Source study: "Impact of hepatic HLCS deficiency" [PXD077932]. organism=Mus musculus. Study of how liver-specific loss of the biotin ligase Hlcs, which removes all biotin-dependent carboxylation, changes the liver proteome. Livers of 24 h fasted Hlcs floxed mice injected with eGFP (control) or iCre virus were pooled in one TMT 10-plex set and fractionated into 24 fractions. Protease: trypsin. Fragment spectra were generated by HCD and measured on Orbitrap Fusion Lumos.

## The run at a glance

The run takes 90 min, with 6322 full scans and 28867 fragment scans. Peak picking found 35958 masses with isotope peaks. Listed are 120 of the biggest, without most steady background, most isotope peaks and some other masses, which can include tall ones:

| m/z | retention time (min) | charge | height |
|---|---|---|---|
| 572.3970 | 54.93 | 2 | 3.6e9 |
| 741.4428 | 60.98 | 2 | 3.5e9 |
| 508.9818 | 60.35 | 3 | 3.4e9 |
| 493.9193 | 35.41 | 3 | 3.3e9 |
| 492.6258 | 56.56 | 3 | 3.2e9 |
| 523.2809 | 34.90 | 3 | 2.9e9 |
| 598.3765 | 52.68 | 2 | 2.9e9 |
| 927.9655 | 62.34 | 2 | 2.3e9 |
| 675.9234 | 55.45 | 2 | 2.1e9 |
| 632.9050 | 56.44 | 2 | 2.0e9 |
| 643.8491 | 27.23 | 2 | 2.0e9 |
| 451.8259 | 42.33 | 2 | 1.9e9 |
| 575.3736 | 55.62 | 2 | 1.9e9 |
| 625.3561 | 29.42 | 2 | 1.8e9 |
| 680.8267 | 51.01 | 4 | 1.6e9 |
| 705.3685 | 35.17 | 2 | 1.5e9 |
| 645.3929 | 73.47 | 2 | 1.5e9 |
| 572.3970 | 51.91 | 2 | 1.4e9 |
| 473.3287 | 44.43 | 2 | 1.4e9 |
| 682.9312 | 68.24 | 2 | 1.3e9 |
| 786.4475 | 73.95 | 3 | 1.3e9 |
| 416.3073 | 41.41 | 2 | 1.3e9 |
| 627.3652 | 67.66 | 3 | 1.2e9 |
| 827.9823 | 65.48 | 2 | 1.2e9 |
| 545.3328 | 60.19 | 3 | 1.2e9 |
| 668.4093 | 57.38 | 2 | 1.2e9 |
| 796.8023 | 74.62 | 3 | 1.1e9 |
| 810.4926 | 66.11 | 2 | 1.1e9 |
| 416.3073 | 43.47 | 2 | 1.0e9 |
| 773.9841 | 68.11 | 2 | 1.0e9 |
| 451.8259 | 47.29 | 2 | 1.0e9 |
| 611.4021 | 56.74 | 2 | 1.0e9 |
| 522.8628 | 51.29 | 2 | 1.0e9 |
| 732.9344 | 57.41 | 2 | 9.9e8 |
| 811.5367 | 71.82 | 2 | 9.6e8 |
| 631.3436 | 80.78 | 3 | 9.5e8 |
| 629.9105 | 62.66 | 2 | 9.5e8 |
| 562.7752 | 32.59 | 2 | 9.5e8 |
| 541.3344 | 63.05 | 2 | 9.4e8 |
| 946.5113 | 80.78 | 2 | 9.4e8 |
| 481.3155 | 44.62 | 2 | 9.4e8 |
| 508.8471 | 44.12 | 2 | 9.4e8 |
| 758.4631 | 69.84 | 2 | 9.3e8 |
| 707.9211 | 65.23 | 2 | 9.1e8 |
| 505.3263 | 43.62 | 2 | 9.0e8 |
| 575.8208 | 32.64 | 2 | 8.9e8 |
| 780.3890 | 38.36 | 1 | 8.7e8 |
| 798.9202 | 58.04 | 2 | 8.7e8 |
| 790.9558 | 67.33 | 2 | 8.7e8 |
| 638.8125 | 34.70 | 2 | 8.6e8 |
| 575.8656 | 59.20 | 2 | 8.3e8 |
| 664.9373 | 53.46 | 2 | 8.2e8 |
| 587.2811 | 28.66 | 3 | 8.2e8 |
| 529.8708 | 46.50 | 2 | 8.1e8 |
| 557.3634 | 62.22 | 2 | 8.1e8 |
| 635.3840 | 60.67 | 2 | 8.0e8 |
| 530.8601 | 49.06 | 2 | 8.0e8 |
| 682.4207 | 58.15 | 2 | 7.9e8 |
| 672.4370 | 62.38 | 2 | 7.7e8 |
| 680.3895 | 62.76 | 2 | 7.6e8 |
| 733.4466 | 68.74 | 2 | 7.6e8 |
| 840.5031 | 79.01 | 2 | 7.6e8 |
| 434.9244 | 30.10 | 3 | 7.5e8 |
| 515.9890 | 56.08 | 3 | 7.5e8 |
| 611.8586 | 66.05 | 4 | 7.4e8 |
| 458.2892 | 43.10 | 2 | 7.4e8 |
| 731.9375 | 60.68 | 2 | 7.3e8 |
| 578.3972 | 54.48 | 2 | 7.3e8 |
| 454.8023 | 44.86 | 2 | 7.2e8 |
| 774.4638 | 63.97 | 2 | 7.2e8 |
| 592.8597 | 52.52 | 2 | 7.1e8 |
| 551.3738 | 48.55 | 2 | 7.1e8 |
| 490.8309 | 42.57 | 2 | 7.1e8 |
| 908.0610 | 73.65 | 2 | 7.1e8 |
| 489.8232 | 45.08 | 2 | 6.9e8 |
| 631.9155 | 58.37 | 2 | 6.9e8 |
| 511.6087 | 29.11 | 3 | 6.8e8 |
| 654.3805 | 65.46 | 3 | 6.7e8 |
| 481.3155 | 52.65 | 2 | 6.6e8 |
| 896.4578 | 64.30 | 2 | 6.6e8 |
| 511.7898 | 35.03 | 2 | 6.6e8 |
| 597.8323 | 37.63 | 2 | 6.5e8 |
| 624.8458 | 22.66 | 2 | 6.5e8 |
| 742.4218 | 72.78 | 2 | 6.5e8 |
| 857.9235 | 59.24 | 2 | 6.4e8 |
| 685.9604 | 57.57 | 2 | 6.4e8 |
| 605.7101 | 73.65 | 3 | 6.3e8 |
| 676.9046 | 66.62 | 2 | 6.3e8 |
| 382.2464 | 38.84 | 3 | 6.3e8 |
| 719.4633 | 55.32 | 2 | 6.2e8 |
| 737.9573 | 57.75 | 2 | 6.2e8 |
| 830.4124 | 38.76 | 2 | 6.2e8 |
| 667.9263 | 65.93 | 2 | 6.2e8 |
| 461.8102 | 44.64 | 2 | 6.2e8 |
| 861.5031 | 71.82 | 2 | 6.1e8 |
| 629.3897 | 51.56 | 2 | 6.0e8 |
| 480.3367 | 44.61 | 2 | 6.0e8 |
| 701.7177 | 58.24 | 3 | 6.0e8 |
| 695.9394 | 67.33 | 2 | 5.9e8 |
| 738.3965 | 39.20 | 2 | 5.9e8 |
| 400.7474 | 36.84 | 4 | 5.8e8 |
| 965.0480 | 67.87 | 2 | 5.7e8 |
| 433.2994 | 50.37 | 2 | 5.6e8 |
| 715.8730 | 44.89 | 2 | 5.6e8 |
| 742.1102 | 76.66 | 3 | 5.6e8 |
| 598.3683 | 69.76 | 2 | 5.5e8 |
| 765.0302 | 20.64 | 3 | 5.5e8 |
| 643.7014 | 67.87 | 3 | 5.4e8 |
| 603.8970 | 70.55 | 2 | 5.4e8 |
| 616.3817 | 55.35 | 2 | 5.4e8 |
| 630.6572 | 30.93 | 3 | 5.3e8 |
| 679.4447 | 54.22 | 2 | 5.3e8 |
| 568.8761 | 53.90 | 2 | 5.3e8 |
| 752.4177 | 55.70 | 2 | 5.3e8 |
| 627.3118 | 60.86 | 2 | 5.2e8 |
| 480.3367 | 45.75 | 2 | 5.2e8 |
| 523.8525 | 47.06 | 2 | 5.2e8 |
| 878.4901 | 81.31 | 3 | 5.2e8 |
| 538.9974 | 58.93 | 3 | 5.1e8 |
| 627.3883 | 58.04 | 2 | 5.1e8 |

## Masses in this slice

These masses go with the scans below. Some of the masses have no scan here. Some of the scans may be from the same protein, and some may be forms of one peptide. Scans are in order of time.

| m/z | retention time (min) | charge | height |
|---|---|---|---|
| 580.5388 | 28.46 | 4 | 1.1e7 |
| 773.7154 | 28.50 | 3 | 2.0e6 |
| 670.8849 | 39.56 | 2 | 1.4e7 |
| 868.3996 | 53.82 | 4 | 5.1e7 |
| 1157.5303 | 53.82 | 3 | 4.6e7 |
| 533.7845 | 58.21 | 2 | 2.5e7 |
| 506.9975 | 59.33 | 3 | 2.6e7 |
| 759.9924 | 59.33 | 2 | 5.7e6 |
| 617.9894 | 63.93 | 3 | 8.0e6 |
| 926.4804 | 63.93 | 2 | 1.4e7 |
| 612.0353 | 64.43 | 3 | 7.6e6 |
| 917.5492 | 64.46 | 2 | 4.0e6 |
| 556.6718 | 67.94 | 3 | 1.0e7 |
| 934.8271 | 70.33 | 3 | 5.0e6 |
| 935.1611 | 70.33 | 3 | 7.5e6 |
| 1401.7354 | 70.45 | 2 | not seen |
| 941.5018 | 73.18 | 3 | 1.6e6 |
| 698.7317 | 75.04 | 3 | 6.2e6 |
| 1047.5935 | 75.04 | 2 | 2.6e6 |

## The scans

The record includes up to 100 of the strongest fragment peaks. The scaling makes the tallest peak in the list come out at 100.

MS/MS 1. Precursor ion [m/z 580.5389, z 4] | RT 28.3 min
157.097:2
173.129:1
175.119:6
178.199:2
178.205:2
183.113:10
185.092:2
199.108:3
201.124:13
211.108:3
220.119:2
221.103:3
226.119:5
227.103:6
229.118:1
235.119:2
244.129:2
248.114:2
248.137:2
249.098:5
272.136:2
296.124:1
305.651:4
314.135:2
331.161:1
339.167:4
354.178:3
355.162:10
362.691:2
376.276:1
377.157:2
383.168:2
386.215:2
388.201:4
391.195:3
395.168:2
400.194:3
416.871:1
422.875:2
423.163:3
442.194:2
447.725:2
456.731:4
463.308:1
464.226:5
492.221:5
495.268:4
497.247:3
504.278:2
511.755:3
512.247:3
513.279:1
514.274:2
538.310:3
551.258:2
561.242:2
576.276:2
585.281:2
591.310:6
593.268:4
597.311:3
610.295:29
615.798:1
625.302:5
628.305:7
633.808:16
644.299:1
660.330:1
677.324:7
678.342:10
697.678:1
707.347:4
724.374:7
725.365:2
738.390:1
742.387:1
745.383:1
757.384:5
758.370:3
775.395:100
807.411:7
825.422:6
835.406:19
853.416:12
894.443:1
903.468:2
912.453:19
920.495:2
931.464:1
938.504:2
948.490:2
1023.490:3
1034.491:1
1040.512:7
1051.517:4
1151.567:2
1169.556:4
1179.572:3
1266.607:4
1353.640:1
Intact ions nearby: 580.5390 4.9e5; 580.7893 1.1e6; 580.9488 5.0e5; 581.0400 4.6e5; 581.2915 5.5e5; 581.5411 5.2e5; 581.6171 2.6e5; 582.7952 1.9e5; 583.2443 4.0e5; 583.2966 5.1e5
Leading candidate: EVQRDPQLSPEQHPSSLSER (confidence 0.99)
Peaks accounted for: 157.097 int. SP-CO, 175.119 y1, 185.092 int. SP, 199.108 int. PE-CO, 201.124 a2, 211.108 b2-H2O, 226.119 int. PQ, 227.103 int. PE, 229.118 b2, 235.119 int. HP, 244.129 y4-NH3(2+), 248.137 b4-H2O(2+), 272.136 int. RD, 296.124 int. SPE-H2O, 305.651 b5-H2O(2+), 314.135 int. SPE, 331.161 y6-NH3(2+), 339.167 b3-H2O, 354.178 b6-H2O(2+), 355.162 int. PEQ, 377.157 int. EQH-H2O, 388.201 y7(2+), 391.195 y3, 395.168 int. EQH, 400.194 int. QRD, 422.875 y11(3+), 442.194 int. SPEQ, 447.725 y8-H2O(2+), 456.731 y8(2+), 492.221 int. PEQH, 495.268 b4-H2O, 497.247 int. QRDP, 504.278 y4, 511.755 y9-H2O(2+), 512.247 y9-NH3(2+), 513.279 b4, 585.281 y10(2+), 591.310 y5, 610.295 b5-H2O, 628.305 b5, 633.808 y11(2+), 660.330 y6-H2O, 677.324 y12(2+), 678.342 y6, 697.678 y18(3+), 707.347 b6-H2O, 725.365 b6, 757.384 y7-H2O, 758.370 y7-NH3, 775.395 y7, 825.422 a7, 835.406 b7-H2O, 853.416 b7, 894.443 y8-H2O, 912.453 y8, 948.490 b8-H2O, 1023.490 y9-NH3, 1040.512 y9, 1169.556 y10, 1266.607 y11, 1353.640 y12

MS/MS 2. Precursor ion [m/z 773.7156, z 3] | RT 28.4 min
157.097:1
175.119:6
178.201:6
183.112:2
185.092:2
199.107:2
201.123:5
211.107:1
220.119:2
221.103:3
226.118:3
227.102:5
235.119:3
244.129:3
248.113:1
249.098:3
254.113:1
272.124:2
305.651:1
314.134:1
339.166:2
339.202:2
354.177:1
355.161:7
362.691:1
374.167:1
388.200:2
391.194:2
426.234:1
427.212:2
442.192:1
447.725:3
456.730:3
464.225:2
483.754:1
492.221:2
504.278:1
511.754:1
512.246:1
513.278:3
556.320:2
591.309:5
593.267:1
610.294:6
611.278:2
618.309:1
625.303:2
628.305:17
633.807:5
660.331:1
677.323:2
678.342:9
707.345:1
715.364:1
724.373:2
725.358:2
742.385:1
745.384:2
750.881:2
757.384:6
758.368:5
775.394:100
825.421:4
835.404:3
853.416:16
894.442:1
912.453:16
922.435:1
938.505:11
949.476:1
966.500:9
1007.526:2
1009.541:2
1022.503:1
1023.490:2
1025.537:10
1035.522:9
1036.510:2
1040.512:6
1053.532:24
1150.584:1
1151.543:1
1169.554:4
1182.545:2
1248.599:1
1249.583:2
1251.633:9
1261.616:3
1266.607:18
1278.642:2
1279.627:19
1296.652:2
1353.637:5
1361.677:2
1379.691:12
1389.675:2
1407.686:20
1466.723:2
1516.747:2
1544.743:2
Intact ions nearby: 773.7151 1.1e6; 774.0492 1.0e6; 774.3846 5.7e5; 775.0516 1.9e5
Same neutral mass as scan 1, in a different charge state and at about the same time. The peaks in common include scan 1's y8, y8(2+), y9, y10, y11, y11(2+), y12 and y12(2+).
Leading candidate: EVQRDPQLSPEQHPSSLSER (confidence 0.99)
Peaks accounted for: 157.097 int. SP-CO, 175.119 y1, 185.092 int. SP, 199.107 int. PE-CO, 201.123 a2, 211.107 b2-H2O, 226.118 int. PQ, 227.102 int. PE, 235.119 int. HP, 244.129 y4-NH3(2+), 254.113 int. PSS-H2O, 272.124 int. PSS, 305.651 b5-H2O(2+), 314.134 int. SPE, 339.166 b3-H2O, 339.202 int. PQL, 354.177 b6-H2O(2+), 355.161 int. PEQ, 374.167 y3-NH3, 388.200 y7(2+), 391.194 y3, 426.234 int. PQLS, 427.212 b7(2+), 442.192 int. SPEQ, 447.725 y8-H2O(2+), 456.730 y8(2+), 483.754 b8(2+), 492.221 int. PEQH, 504.278 y4, 511.754 y9-H2O(2+), 512.246 y9-NH3(2+), 513.278 b4, 591.309 y5, 610.294 b5-H2O, 611.278 b5-NH3, 628.305 b5, 633.807 y11(2+), 660.331 y6-H2O, 677.323 y12(2+), 678.342 y6, 707.345 b6-H2O, 725.358 b6, 757.384 y7-H2O, 758.368 y7-NH3, 775.394 y7, 825.421 a7, 835.404 b7-H2O, 853.416 b7, 894.442 y8-H2O, 912.453 y8, 938.505 a8, 949.476 b8-NH3, 966.500 b8, 1022.503 y9-H2O, 1023.490 y9-NH3, 1025.537 a9, 1035.522 b9-H2O, 1036.510 b9-NH3, 1040.512 y9, 1053.532 b9, 1150.584 b10, 1151.543 y10-H2O, 1169.554 y10, 1248.599 y11-H2O, 1249.583 y11-NH3, 1251.633 a11, 1261.616 b11-H2O, 1266.607 y11, 1279.627 b11, 1353.637 y12, 1379.691 a12, 1389.675 b12-H2O, 1407.686 b12, 1466.723 y13, 1516.747 a13, 1544.743 b13

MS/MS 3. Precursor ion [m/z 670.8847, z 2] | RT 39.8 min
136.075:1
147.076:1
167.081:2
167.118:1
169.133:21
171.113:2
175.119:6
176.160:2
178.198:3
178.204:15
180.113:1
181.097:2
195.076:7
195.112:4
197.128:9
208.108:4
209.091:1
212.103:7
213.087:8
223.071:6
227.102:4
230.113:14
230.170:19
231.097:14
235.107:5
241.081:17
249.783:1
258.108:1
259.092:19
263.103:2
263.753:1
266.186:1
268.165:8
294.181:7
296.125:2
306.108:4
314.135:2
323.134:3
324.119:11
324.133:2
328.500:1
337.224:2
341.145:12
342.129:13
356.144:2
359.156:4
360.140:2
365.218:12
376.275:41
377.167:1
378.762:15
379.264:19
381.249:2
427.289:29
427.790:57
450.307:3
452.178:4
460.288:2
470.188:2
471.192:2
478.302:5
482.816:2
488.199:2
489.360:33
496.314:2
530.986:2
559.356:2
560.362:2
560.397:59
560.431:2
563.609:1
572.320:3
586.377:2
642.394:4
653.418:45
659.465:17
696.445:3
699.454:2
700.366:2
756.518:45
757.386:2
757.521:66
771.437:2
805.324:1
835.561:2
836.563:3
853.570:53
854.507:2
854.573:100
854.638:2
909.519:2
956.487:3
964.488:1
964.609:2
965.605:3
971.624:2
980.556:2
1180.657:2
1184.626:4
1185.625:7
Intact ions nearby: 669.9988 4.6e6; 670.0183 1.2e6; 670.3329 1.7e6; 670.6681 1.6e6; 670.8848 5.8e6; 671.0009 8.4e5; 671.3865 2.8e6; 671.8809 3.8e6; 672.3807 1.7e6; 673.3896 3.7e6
Leading candidate: EETQPPVALK(+229.16) (confidence 0.99)
Peaks accounted for: 230.170 whole tag, 231.097 a2, 241.081 b2-H2O, 259.092 b2, 268.165 int. PVA, 294.181 int. PPV, 341.145 int. ETQ-H2O, 342.129 b3-H2O, 359.156 int. ETQ, 360.140 b3, 365.218 int. PPVA, 376.275 y1, 378.762 y5(2+), 381.249 int. PVAL, 427.289 y6(2+), 470.188 b4-H2O, 478.302 int. PPVAL, 488.199 b4, 489.360 y2, 560.397 y3, 659.465 y4, 756.518 y5, 853.570 y6, 964.609 y7-NH3

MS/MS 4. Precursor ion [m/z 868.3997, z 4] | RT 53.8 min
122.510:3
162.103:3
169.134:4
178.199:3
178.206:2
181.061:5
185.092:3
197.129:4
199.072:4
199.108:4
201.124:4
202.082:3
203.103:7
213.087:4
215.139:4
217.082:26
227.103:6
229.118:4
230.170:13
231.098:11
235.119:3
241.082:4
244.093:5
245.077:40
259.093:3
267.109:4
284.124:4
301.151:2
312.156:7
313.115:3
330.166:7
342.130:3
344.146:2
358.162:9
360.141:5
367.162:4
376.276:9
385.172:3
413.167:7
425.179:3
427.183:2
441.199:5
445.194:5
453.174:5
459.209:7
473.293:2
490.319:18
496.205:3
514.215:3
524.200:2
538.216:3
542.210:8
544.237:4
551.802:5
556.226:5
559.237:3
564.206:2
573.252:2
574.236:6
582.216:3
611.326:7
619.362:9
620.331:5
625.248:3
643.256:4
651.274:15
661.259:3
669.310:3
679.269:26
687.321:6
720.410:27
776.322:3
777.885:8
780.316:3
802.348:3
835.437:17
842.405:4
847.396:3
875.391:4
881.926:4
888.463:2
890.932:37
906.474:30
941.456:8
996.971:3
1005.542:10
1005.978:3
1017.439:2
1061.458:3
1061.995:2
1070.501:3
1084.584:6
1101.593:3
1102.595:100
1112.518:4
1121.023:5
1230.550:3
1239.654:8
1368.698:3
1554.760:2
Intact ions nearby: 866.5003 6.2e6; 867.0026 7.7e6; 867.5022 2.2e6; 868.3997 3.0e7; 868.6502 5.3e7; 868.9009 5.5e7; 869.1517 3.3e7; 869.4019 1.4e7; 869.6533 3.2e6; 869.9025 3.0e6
Leading candidate: DELTDLDQSNVTEETPEGEEHPVADTENK(+229.16) (confidence 0.99)
Peaks accounted for: 169.134 int. PV-CO, 197.129 int. PV, 199.108 int. TP, 201.124 int. VT, 202.082 int. SN, 203.103 int. TE-CO, 213.087 int. TE-H2O, 215.139 int. LT, 217.082 a2, 227.103 int. PE, 229.118 int. DL, 230.170 whole tag, 231.098 int. TE, 235.119 int. HP, 241.082 int. EE-H2O, 244.093 int. DQ, 245.077 b2, 259.093 int. EE, 267.109 int. EH, 284.124 int. PEG, 301.151 int. SNV, 330.166 a3, 342.130 int. TEE-H2O, 344.146 int. DLD, 358.162 b3, 360.141 int. TEE, 376.276 y1, 385.172 int. TPEG, 413.167 int. PEGE, 441.199 b4-H2O, 445.194 int. TDLD, 453.174 int. GEEH, 459.209 b4, 473.293 y2-NH3, 490.319 y2, 542.210 int. PEGEE, 551.802 y8(2+), 556.226 b5-H2O, 574.236 b5, 611.326 y9-H2O(2+), 619.362 y3, 620.331 y9(2+), 669.310 b6-H2O, 679.269 int. PEGEEH, 687.321 b6, 720.410 y4, 777.885 y12(2+), 802.348 b7, 835.437 y5, 842.405 y13(2+), 881.926 y14-H2O(2+), 888.463 y6-H2O, 890.932 y14(2+), 906.474 y6, 941.456 y15(2+), 996.971 y16-H2O(2+), 1005.542 y7, 1005.978 y16(2+), 1017.439 b9, 1061.995 y17-NH3(2+), 1070.501 y17(2+), 1084.584 y8-H2O, 1102.595 y8, 1112.518 y18-NH3(2+), 1121.023 y18(2+), 1230.550 b11, 1239.654 y9, 1368.698 y10, 1554.760 y12

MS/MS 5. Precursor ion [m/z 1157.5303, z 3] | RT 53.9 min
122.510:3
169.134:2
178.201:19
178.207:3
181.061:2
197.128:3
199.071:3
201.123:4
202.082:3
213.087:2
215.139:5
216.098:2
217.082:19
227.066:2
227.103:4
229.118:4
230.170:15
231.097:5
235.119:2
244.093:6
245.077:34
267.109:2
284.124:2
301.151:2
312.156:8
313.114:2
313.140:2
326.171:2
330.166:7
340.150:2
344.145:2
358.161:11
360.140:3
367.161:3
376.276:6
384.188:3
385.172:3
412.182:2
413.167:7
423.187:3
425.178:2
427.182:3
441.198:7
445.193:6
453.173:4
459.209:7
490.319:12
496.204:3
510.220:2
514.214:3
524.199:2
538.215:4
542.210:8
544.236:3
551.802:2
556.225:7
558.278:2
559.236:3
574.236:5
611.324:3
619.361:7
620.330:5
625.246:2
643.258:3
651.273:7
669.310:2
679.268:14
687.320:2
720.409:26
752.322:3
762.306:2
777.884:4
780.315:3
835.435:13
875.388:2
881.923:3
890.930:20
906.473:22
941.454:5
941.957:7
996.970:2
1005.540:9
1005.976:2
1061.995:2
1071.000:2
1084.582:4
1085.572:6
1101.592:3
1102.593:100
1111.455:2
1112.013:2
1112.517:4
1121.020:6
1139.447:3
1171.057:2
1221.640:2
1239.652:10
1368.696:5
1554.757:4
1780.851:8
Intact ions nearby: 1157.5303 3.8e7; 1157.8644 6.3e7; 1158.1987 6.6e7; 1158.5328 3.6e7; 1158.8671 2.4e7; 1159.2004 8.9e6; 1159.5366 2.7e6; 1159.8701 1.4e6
The same neutral mass as scan 4, at another charge and at about the same time. The peaks in common include that scan's y9(2+), y10, y12, y12(2+), y14(2+), y15(2+), y16(2+) and y18(2+).
Leading candidate: DELTDLDQSNVTEETPEGEEHPVADTENK(+229.16) (confidence 0.99)
Peaks accounted for: 169.134 int. PV-CO, 197.128 int. PV, 201.123 int. VT, 202.082 int. SN, 213.087 int. TE-H2O, 215.139 int. LT, 216.098 int. QS, 217.082 a2, 227.066 b2-H2O, 227.103 int. PE, 229.118 int. DL, 230.170 whole tag, 231.097 int. TE, 235.119 int. HP, 244.093 int. DQ, 245.077 b2, 267.109 int. EH, 284.124 int. PEG, 301.151 int. SNV, 330.166 a3, 340.150 b3-H2O, 344.145 int. DLD, 358.161 b3, 360.140 int. TEE, 376.276 y1, 385.172 int. TPEG, 413.167 int. PEGE, 441.198 b4-H2O, 445.193 int. TDLD, 453.173 int. GEEH, 459.209 b4, 490.319 y2, 542.210 int. PEGEE, 551.802 y8(2+), 556.225 b5-H2O, 574.236 b5, 611.324 y9-H2O(2+), 619.361 y3, 620.330 y9(2+), 669.310 b6-H2O, 679.268 int. PEGEEH, 687.320 b6, 720.409 y4, 777.884 y12(2+), 835.435 y5, 881.923 y14-H2O(2+), 890.930 y14(2+), 906.473 y6, 941.454 y15(2+), 941.957 y15(2+)+i, 996.970 y16-H2O(2+), 1005.540 y7, 1005.976 y16(2+), 1084.582 y8-H2O, 1085.572 y8-NH3, 1102.593 y8, 1112.013 y18-H2O(2+), 1112.517 y18-NH3(2+), 1121.020 y18(2+), 1221.640 y9-H2O, 1239.652 y9, 1368.696 y10, 1554.757 y12, 1780.851 y14

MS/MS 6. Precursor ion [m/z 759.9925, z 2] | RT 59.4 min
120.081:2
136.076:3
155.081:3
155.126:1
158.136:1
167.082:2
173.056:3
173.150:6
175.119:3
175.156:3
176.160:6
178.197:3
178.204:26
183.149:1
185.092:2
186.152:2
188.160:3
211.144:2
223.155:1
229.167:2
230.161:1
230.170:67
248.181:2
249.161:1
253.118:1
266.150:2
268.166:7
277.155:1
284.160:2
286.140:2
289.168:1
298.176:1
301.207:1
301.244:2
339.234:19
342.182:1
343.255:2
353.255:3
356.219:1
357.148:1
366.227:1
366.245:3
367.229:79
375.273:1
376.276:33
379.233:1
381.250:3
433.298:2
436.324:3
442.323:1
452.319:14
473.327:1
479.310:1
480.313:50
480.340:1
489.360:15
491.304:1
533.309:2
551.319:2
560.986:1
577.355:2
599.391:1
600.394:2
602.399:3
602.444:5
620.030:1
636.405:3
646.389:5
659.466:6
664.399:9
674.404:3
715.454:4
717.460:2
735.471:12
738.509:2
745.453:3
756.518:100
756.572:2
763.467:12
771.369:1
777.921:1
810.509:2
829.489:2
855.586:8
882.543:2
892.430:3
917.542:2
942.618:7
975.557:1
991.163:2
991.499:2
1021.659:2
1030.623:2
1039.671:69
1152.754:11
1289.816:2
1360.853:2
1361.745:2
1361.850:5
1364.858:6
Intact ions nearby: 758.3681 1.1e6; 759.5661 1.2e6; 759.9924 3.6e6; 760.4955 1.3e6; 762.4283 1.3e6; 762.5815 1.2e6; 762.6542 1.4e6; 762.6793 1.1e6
Leading candidate: (+229.16)-HLPSVPGLLK(+229.16) (confidence 0.99)
Peaks accounted for: 155.081 int. PG, 167.082 int. PS-H2O, 183.149 int. LP-CO, 185.092 int. PS, 211.144 int. LP, 230.170 whole tag, 266.150 int. PSV-H2O, 268.166 int. PGL, 284.160 int. PSV, 298.176 int. LPS, 339.234 a1, 367.229 b1, 376.276 y1, 381.250 int. PGLL, 452.319 a2, 480.313 b2, 489.360 y2, 551.319 int. PSVPGL, 602.444 y3, 636.405 a4, 646.389 b4-H2O, 659.466 y4, 664.399 b4, 735.471 a5, 745.453 b5-H2O, 756.518 y5, 763.467 b5, 855.586 y6, 917.542 b7, 942.618 y7, 1021.659 y8-H2O, 1030.623 b8, 1039.671 y8, 1152.754 y9

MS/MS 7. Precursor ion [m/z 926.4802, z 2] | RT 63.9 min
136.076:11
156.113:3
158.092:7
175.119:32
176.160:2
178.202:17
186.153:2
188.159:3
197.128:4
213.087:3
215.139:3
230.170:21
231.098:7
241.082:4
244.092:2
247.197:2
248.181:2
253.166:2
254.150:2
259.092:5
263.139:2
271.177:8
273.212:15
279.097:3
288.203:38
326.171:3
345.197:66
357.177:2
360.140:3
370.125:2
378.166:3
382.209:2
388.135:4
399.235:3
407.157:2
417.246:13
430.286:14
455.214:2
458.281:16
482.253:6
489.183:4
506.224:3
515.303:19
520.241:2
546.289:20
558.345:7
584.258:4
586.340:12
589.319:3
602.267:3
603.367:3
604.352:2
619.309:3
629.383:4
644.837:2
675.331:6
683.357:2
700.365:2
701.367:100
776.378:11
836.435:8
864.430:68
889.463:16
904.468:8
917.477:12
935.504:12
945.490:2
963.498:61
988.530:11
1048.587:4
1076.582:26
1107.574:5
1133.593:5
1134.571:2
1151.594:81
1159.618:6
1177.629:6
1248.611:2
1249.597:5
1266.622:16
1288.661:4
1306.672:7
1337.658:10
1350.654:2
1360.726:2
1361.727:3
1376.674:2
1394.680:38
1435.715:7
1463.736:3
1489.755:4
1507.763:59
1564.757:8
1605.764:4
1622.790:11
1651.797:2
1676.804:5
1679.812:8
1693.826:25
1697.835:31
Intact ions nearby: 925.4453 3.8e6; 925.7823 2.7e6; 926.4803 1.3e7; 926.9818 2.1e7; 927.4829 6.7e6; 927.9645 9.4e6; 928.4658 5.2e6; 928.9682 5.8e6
Leading candidate: (+229.16)-DLGADYVLTEEELR (confidence 0.99)
Peaks accounted for: 136.076 imm(Y), 158.092 y1-NH3, 175.119 y1, 197.128 int. LT-H2O, 213.087 int. TE-H2O, 215.139 int. LT, 230.170 whole tag, 231.098 int. TE, 241.082 int. EE-H2O, 244.092 int. GAD, 259.092 int. EE, 263.139 int. YV, 271.177 y2-NH3, 279.097 int. DY, 288.203 y2, 345.197 b1, 357.177 int. LGAD, 360.140 int. TEE, 370.125 int. EEE-H2O, 378.166 int. DYV, 388.135 int. EEE, 399.235 y3-H2O, 407.157 int. GADY, 417.246 y3, 430.286 a2, 458.281 b2, 489.183 int. TEEE, 515.303 b3, 546.289 y4, 558.345 a4, 586.340 b4, 675.331 y5, 683.357 b5-H2O, 701.367 b5, 776.378 y6, 836.435 a6, 864.430 b6, 889.463 y7, 917.477 parent-H2O(2+), 935.504 a7, 945.490 b7-H2O, 963.498 b7, 988.530 y8, 1048.587 a8, 1076.582 b8, 1133.593 y9-H2O, 1134.571 y9-NH3, 1151.594 y9, 1159.618 b9-H2O, 1177.629 b9, 1248.611 y10-H2O, 1249.597 y10-NH3, 1266.622 y10, 1288.661 b10-H2O, 1306.672 b10, 1337.658 y11, 1376.674 y12-H2O, 1394.680 y12, 1435.715 b11, 1489.755 y13-H2O, 1507.763 y13, 1564.757 b12

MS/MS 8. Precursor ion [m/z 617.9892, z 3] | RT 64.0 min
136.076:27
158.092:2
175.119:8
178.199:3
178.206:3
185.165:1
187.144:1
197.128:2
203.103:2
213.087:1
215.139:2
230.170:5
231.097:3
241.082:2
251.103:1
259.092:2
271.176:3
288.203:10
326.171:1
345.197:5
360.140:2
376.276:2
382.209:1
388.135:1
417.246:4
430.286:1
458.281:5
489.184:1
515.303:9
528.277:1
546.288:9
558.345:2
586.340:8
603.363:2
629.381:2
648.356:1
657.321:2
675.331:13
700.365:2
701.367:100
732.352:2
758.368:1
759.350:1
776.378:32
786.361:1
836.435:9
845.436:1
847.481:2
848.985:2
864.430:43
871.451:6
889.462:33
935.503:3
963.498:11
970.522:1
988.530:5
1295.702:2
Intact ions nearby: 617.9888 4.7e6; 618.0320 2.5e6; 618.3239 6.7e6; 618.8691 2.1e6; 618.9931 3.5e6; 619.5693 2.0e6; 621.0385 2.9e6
The same neutral mass as scan 7, in a different charge state and at about the same time. The peaks in common include scan 7's y1, y2, y3, y4, y5, y6, y7 and y8.
Leading candidate: (+229.16)-DLGADYVLTEEELR (confidence 0.99)
Peaks accounted for: 136.076 imm(Y), 158.092 y1-NH3, 175.119 y1, 187.144 int. LT-CO, 197.128 int. LT-H2O, 203.103 int. TE-CO, 213.087 int. TE-H2O, 215.139 int. LT, 230.170 whole tag, 231.097 int. TE, 241.082 int. EE-H2O, 259.092 int. EE, 271.176 y2-NH3, 288.203 y2, 345.197 b1, 360.140 int. TEE, 388.135 int. EEE, 417.246 y3, 430.286 a2, 458.281 b2, 489.184 int. TEEE, 515.303 b3, 528.277 y4-H2O, 546.288 y4, 558.345 a4, 586.340 b4, 657.321 y5-H2O, 675.331 y5, 701.367 b5, 758.368 y6-H2O, 759.350 y6-NH3, 776.378 y6, 836.435 a6, 864.430 b6, 871.451 y7-H2O, 889.462 y7, 935.503 a7, 963.498 b7, 970.522 y8-H2O, 988.530 y8

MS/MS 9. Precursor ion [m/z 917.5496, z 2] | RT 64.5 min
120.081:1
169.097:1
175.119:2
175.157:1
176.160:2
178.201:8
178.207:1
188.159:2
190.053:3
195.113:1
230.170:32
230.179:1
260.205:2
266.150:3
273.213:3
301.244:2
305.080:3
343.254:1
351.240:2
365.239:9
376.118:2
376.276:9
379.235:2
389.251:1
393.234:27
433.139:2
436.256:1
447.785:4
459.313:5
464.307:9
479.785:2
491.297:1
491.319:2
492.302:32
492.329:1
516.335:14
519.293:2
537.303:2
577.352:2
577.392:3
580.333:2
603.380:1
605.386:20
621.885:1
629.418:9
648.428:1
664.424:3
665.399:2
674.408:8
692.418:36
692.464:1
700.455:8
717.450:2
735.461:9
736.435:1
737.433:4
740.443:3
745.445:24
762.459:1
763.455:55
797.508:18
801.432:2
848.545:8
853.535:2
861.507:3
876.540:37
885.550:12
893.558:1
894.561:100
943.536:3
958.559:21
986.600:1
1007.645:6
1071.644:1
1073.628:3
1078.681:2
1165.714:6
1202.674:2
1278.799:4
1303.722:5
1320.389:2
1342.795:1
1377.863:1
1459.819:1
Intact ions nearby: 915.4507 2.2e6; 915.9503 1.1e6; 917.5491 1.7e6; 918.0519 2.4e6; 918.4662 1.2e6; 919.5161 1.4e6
Leading candidate: (+229.16)-YVISAIPPALGM(+15.99)K(+229.16) (confidence 0.99)
Peaks accounted for: 169.097 int. PA, 195.113 int. PP, 230.170 whole tag, 266.150 int. PPA, 365.239 a1, 376.276 y1, 379.235 int. AIPP, 393.234 b1, 436.256 int. PPALG, 447.785 y7-CH4SO(2+), 459.313 y2-CH4SO, 464.307 a2, 479.785 y7(2+), 492.302 b2, 516.335 y3-CH4SO, 577.392 a3, 580.333 y3, 605.386 b3, 629.418 y4-CH4SO, 664.424 a4, 674.408 b4-H2O, 692.418 b4, 700.455 y5-CH4SO, 735.461 a5, 745.445 b5-H2O, 763.455 b5, 797.508 y6-CH4SO, 848.545 a6, 861.507 y6, 876.540 b6, 885.550 parent-CH4SO(2+), 894.561 y7-CH4SO, 958.559 y7, 1007.645 y8-CH4SO, 1071.644 y8, 1078.681 y9-CH4SO, 1165.714 y10-CH4SO, 1278.799 y11-CH4SO, 1342.795 y11, 1377.863 y12-CH4SO

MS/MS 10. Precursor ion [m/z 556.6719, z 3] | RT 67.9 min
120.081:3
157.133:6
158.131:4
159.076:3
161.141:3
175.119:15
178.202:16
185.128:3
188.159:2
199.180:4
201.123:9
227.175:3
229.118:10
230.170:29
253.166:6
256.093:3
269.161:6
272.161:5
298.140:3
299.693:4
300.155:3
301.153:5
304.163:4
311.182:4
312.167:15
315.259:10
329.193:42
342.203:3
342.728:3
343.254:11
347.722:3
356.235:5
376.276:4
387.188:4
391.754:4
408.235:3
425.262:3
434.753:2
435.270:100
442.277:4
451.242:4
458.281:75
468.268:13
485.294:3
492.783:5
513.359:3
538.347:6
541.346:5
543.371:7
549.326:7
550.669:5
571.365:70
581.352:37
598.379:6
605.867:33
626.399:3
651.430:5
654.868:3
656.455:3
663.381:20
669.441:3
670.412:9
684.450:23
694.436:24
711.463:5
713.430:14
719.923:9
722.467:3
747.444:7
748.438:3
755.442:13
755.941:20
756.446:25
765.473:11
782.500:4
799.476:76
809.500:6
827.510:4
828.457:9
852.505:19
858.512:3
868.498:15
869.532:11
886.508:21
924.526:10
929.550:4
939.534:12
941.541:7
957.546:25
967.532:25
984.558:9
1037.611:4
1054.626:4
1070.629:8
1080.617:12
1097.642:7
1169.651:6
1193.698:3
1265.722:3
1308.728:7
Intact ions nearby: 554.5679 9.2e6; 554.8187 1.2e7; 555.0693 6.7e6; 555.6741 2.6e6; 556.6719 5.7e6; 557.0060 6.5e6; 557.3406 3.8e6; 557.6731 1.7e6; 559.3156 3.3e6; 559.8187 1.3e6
Leading candidate: (+229.16)-IDILDSALLRPGR (confidence 0.99)
Peaks accounted for: 157.133 int. AL-CO, 159.076 int. SA, 175.119 y1, 185.128 int. AL, 199.180 int. IL-CO, 201.123 int. DI-CO, 227.175 int. IL, 229.118 int. DI, 230.170 whole tag, 272.161 int. SAL, 299.693 y5(2+), 311.182 y3-H2O, 312.167 y3-NH3, 315.259 a1, 329.193 y3, 342.203 int. DIL, 343.254 b1, 347.722 y6-NH3(2+), 356.235 y6(2+), 387.188 int. LDSA, 391.754 y7(2+), 435.270 y8(2+), 458.281 b2, 468.268 y4-NH3, 485.294 y4, 492.783 y9(2+), 543.371 a3, 549.326 y10(2+), 550.669 parent-H2O(3+), 571.365 b3, 581.352 y5-NH3, 598.379 y5, 605.867 y11(2+), 654.868 y12-NH3(2+), 656.455 a4, 663.381 y12(2+), 670.412 b10(2+), 684.450 b4, 694.436 y6-NH3, 711.463 y6, 747.444 b12(2+), 765.473 y7-NH3, 782.500 y7, 799.476 b5, 852.505 y8-NH3, 858.512 a6, 868.498 b6-H2O, 869.532 y8, 886.508 b6, 929.550 a7, 939.534 b7-H2O, 957.546 b7, 967.532 y9-NH3, 984.558 y9, 1070.629 b8, 1080.617 y10-NH3, 1097.642 y10, 1193.698 y11-NH3, 1308.728 y12-NH3

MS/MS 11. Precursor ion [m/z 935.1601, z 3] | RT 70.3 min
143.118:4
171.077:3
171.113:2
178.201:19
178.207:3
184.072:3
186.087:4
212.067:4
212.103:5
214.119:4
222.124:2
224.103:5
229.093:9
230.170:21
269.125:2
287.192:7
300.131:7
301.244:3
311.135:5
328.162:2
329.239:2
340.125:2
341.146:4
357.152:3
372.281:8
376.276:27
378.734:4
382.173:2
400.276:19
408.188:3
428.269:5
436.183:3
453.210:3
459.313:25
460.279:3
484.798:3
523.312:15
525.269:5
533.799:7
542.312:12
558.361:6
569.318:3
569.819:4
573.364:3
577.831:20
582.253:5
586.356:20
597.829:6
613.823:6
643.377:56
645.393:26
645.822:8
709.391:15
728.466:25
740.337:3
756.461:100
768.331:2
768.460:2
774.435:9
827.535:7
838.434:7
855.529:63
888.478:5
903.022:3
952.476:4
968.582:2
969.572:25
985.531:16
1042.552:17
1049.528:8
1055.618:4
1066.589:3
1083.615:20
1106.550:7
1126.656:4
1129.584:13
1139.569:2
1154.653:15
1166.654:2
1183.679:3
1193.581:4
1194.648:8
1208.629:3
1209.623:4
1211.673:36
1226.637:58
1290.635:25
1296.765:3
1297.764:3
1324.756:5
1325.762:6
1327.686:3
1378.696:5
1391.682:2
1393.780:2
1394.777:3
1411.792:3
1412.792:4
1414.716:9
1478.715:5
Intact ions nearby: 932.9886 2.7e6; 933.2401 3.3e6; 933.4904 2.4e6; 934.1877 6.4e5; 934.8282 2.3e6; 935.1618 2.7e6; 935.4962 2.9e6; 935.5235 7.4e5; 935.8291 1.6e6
Leading candidate: (+229.16)-GLWGLVNNAGISTPSGPNEWM(+15.99)K(+229.16) selected as M+1 (confidence 0.99)
Peaks accounted for: 143.118 int. GL-CO, 171.113 int. GL, 186.087 int. NA, 212.103 int. PN, 214.119 int. VN, 229.093 int. NN, 230.170 whole tag, 269.125 int. GPN, 287.192 b1, 300.131 int. NNA, 328.162 int. VNN, 341.146 int. PNE, 357.152 int. NNAG, 372.281 a2, 376.276 y1, 400.276 b2, 453.210 int. PSGPN, 459.313 y2-CH4SO, 523.312 y2, 525.269 y6(2+), 558.361 a3, 582.253 int. PSGPNE, 586.356 b3, 613.823 y9-CH4SO(2+), 643.377 b4, 645.393 y3-CH4SO, 645.822 y9(2+), 709.391 y3, 728.466 a5, 756.461 b5, 774.435 y4-CH4SO, 827.535 a6, 838.434 y4, 855.529 b6, 888.478 y5-CH4SO, 952.476 y5, 969.572 b7, 985.531 y6-CH4SO, 1042.552 y7-CH4SO, 1049.528 y6, 1055.618 a8, 1066.589 b8-NH3, 1083.615 b8, 1106.550 y7, 1126.656 a9, 1129.584 y8-CH4SO, 1154.653 b9, 1183.679 a10, 1193.581 y8, 1194.648 b10-NH3, 1211.673 b10, 1226.637 y9-CH4SO, 1290.635 y9, 1296.765 a11, 1297.764 a11+i, 1324.756 b11, 1325.762 b11+i, 1327.686 y10-CH4SO, 1391.682 y10, 1393.780 b12-H2O, 1394.777 b12-H2O+i, 1411.792 b12, 1412.792 b12+i, 1414.716 y11-CH4SO, 1478.715 y11

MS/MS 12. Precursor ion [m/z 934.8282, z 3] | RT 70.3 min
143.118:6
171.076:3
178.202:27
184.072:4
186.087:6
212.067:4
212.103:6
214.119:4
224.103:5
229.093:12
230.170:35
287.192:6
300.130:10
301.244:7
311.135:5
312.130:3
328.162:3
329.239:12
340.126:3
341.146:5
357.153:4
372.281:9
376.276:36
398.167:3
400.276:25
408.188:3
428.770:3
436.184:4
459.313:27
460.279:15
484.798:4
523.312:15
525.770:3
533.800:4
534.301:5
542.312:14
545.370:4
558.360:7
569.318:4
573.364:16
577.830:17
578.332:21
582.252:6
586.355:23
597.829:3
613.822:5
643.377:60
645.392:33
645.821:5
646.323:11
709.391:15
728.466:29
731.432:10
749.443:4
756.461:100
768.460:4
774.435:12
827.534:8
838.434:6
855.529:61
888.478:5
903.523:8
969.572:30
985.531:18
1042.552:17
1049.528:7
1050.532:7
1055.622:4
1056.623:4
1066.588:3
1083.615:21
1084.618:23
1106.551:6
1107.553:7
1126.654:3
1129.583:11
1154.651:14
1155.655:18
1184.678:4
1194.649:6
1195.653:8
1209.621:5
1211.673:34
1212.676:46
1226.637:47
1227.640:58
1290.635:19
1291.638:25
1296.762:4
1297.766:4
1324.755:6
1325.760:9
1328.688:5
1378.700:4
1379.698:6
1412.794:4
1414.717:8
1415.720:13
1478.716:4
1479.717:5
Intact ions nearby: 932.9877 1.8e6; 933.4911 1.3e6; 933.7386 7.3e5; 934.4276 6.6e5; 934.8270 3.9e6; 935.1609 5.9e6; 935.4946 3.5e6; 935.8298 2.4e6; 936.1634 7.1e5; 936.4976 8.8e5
Leading candidate: (+229.16)-GLWGLVNNAGISTPSGPNEWM(+15.99)K(+229.16) (confidence 0.99)
Peaks accounted for: 230.170 whole tag, 287.192 b1, 300.130 int. NNA, 328.162 int. VNN, 341.146 int. PNE, 357.153 int. NNAG, 372.281 a2, 376.276 y1, 398.167 int. GPNE, 400.276 b2, 459.313 y2-CH4SO, 523.312 y2, 558.360 a3, 582.252 int. PSGPNE, 586.355 b3, 613.822 y9-CH4SO(2+), 643.377 b4, 645.392 y3-CH4SO, 645.821 y9(2+), 709.391 y3, 728.466 a5, 756.461 b5, 774.435 y4-CH4SO, 827.534 a6, 838.434 y4, 855.529 b6, 888.478 y5-CH4SO, 969.572 b7, 985.531 y6-CH4SO, 1042.552 y7-CH4SO, 1049.528 y6, 1050.532 y6+i, 1055.622 a8, 1056.623 a8+i, 1066.588 b8-NH3, 1083.615 b8, 1084.618 b8+i, 1106.551 y7, 1107.553 y7+i, 1126.654 a9, 1129.583 y8-CH4SO, 1154.651 b9, 1155.655 b9+i, 1194.649 b10-NH3, 1195.653 b10-NH3+i, 1211.673 b10, 1212.676 b10+i, 1226.637 y9-CH4SO, 1227.640 y9-CH4SO+i, 1290.635 y9, 1291.638 y9+i, 1296.762 a11, 1297.766 a11+i, 1324.755 b11, 1325.760 b11+i, 1414.717 y11-CH4SO, 1415.720 y11-CH4SO+i, 1478.716 y11, 1479.717 y11+i

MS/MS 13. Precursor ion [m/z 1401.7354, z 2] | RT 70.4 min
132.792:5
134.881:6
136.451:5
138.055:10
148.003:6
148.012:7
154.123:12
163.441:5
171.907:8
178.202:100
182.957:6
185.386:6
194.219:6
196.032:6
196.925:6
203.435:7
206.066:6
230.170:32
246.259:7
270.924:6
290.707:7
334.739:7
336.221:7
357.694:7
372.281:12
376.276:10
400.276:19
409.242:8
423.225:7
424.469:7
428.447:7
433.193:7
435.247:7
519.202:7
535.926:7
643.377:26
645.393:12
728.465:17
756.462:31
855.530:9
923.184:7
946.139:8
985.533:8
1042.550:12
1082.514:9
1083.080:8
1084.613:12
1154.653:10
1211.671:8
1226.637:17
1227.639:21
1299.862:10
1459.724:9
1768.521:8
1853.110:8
Same neutral mass as scan 12, in a different charge state and at about the same time. The peaks in common include that scan's b2, b4, b5, b6, b9, b10 and y1.
Leading candidate: (+229.16)-GLWGLVNNAGISTPSGPNEWM(+15.99)K(+229.16) (confidence 0.90)
Peaks accounted for: 230.170 whole tag, 372.281 a2, 376.276 y1, 400.276 b2, 643.377 b4, 645.393 y3-CH4SO, 728.465 a5, 756.462 b5, 855.530 b6, 985.533 y6-CH4SO, 1042.550 y7-CH4SO, 1154.653 b9, 1211.671 b10, 1226.637 y9-CH4SO, 1227.639 y9-CH4SO+i

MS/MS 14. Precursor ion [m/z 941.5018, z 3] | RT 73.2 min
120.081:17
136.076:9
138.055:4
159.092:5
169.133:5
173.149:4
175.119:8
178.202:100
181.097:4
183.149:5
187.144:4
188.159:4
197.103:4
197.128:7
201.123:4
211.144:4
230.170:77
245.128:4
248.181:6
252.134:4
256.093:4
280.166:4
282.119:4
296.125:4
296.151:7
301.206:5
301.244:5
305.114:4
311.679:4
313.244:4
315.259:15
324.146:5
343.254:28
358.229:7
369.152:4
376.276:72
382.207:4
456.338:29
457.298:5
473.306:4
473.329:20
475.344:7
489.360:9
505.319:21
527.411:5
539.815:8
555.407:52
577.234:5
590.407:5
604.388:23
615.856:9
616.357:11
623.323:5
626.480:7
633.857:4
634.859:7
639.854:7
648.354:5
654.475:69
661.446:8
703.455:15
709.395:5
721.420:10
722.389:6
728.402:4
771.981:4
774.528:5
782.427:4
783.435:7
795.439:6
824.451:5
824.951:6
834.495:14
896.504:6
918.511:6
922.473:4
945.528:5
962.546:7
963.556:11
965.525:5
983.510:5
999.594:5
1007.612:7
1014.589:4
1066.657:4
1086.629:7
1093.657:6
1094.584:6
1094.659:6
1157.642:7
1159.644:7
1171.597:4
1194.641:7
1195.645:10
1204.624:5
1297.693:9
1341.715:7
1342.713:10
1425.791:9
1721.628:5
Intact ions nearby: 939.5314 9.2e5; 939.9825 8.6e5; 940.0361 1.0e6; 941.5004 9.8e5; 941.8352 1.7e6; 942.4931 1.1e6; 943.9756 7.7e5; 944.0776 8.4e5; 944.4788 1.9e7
Leading candidate: (+229.16)-LLVVPM(+15.99)DGSHWFTMQMVVEK(+229.16) selected as M+1 (confidence 0.95)
Peaks accounted for: 120.081 imm(F), 159.092 imm(W), 230.170 whole tag, 282.119 int. GSH, 315.259 a1, 343.254 b1, 376.276 y1, 456.338 b2, 505.319 y2, 527.411 a3, 555.407 b3, 604.388 y3, 626.480 a4, 654.475 b4, 703.455 y4, 834.495 y5, 945.528 y6-NH3, 962.546 y6, 963.556 y6+i, 1157.642 b9, 1194.641 y8, 1195.645 y8+i, 1341.715 y9, 1342.713 y9+i

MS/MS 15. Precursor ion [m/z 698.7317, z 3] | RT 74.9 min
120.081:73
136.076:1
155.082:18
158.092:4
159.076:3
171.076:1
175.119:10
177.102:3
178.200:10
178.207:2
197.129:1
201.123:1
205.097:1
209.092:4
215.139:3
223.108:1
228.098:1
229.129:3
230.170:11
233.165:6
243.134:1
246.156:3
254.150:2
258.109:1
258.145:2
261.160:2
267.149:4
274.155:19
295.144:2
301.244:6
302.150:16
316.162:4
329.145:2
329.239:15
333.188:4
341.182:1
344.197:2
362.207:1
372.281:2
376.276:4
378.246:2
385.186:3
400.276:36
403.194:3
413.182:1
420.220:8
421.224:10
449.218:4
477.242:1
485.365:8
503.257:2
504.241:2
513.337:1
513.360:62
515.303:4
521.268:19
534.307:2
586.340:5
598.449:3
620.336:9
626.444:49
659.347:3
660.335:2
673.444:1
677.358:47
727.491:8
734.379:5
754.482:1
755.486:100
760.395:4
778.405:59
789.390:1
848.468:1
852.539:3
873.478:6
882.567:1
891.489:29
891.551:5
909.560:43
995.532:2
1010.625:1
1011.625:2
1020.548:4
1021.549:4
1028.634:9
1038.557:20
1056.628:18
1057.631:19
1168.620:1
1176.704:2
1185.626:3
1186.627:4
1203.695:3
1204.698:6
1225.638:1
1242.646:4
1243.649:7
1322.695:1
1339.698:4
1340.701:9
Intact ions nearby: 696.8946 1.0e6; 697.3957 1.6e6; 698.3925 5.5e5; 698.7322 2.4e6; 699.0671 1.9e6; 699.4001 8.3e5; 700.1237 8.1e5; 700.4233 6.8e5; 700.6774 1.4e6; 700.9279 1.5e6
Leading candidate: (+229.16)-VAIIEPGFFLTGVTSSAR (confidence 0.99)
Peaks accounted for: 120.081 imm(F), 155.082 int. PG, 158.092 y1-NH3, 159.076 int. TG, 175.119 y1, 177.102 int. GF-CO, 197.129 int. LT-H2O, 201.123 int. VT, 205.097 int. GF, 215.139 int. LT, 229.129 y2-NH3, 230.170 whole tag, 233.165 int. FL-CO, 243.134 int. IE, 246.156 y2, 258.145 int. TGV, 261.160 int. FL, 267.149 int. FF-CO, 295.144 int. FF, 301.244 a1, 302.150 int. PGF, 316.162 y3-NH3, 329.239 b1, 333.188 y3, 344.197 int. FLT-H2O, 362.207 int. FLT, 372.281 a2, 400.276 b2, 403.194 y4-NH3, 420.220 y4, 449.218 int. PGFF, 485.365 a3, 503.257 y5-H2O, 504.241 y5-NH3, 513.360 b3, 521.268 y5, 598.449 a4, 620.336 y6, 626.444 b4, 659.347 y7-H2O, 660.335 y7-NH3, 677.358 y7, 727.491 a5, 755.486 b5, 760.395 y8-H2O, 778.405 y8, 852.539 b6, 873.478 y9-H2O, 891.489 y9, 891.551 b7-H2O, 909.560 b7, 1020.548 y10-H2O, 1021.549 y10-H2O+i, 1028.634 a8, 1038.557 y10, 1056.628 b8, 1057.631 b8+i, 1185.626 y11, 1186.627 y11+i, 1203.695 b9, 1242.646 y12, 1339.698 y13

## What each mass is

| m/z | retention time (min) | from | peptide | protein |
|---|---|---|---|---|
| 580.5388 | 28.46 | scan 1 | EVQRDPQLSPEQHPSSLSER | Cobll1 |
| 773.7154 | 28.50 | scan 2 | EVQRDPQLSPEQHPSSLSER | Cobll1 |
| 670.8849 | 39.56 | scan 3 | EETQPPVALK(+229.16) | Serbp1 |
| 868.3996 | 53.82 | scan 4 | DELTDLDQSNVTEETPEGEEHPVADTENK(+229.16) | a variant or close relative of Serbp1 |
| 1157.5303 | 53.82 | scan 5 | DELTDLDQSNVTEETPEGEEHPVADTENK(+229.16) | a variant or close relative of Serbp1 |
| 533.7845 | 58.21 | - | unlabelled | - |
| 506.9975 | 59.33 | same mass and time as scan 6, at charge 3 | (+229.16)-HLPSVPGLLK(+229.16) | Maob |
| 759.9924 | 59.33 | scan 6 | (+229.16)-HLPSVPGLLK(+229.16) | Maob |
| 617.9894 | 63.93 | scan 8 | (+229.16)-DLGADYVLTEEELR | Mecr |
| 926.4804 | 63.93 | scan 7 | (+229.16)-DLGADYVLTEEELR | Mecr |
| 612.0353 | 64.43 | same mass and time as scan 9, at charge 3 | (+229.16)-YVISAIPPALGM(+15.99)K(+229.16) | Maob |
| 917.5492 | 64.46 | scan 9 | (+229.16)-YVISAIPPALGM(+15.99)K(+229.16) | Maob |
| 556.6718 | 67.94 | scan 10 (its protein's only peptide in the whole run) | (+229.16)-IDILDSALLRPGR | Psmc5 (rests on one peptide) |
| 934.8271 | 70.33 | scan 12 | (+229.16)-GLWGLVNNAGISTPSGPNEWM(+15.99)K(+229.16) | Rdh16 |
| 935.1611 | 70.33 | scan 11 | (+229.16)-GLWGLVNNAGISTPSGPNEWM(+15.99)K(+229.16) selected as M+1 | Rdh16 |
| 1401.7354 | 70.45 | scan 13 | (+229.16)-GLWGLVNNAGISTPSGPNEWM(+15.99)K(+229.16) | Rdh16 |
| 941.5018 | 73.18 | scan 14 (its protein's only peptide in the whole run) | (+229.16)-LLVVPM(+15.99)DGSHWFTMQMVVEK(+229.16) selected as M+1 | Ugt1a9 (rests on one peptide) |
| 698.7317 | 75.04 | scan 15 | (+229.16)-VAIIEPGFFLTGVTSSAR | Rdh16 |
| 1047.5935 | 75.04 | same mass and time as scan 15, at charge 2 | (+229.16)-VAIIEPGFFLTGVTSSAR | Rdh16 |

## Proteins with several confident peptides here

- Scans 3, 4 and 5: 2 peptides of SERPINE1 mRNA-binding protein 1 (Serbp1, Q9CY58) or of its close relatives.
- Scans 6 and 9: 2 peptides of Amine oxidase [flavin-containing] B (Maob, Q8BW75). These scans cover residues 259-271 and 485-494 of its 520 residues.
- Scans 11, 12, 13 and 15: 2 peptides of Retinol dehydrogenase 16 (Rdh16, O54909). These scans cover residues 105-126 and 201-218 of its 317 residues.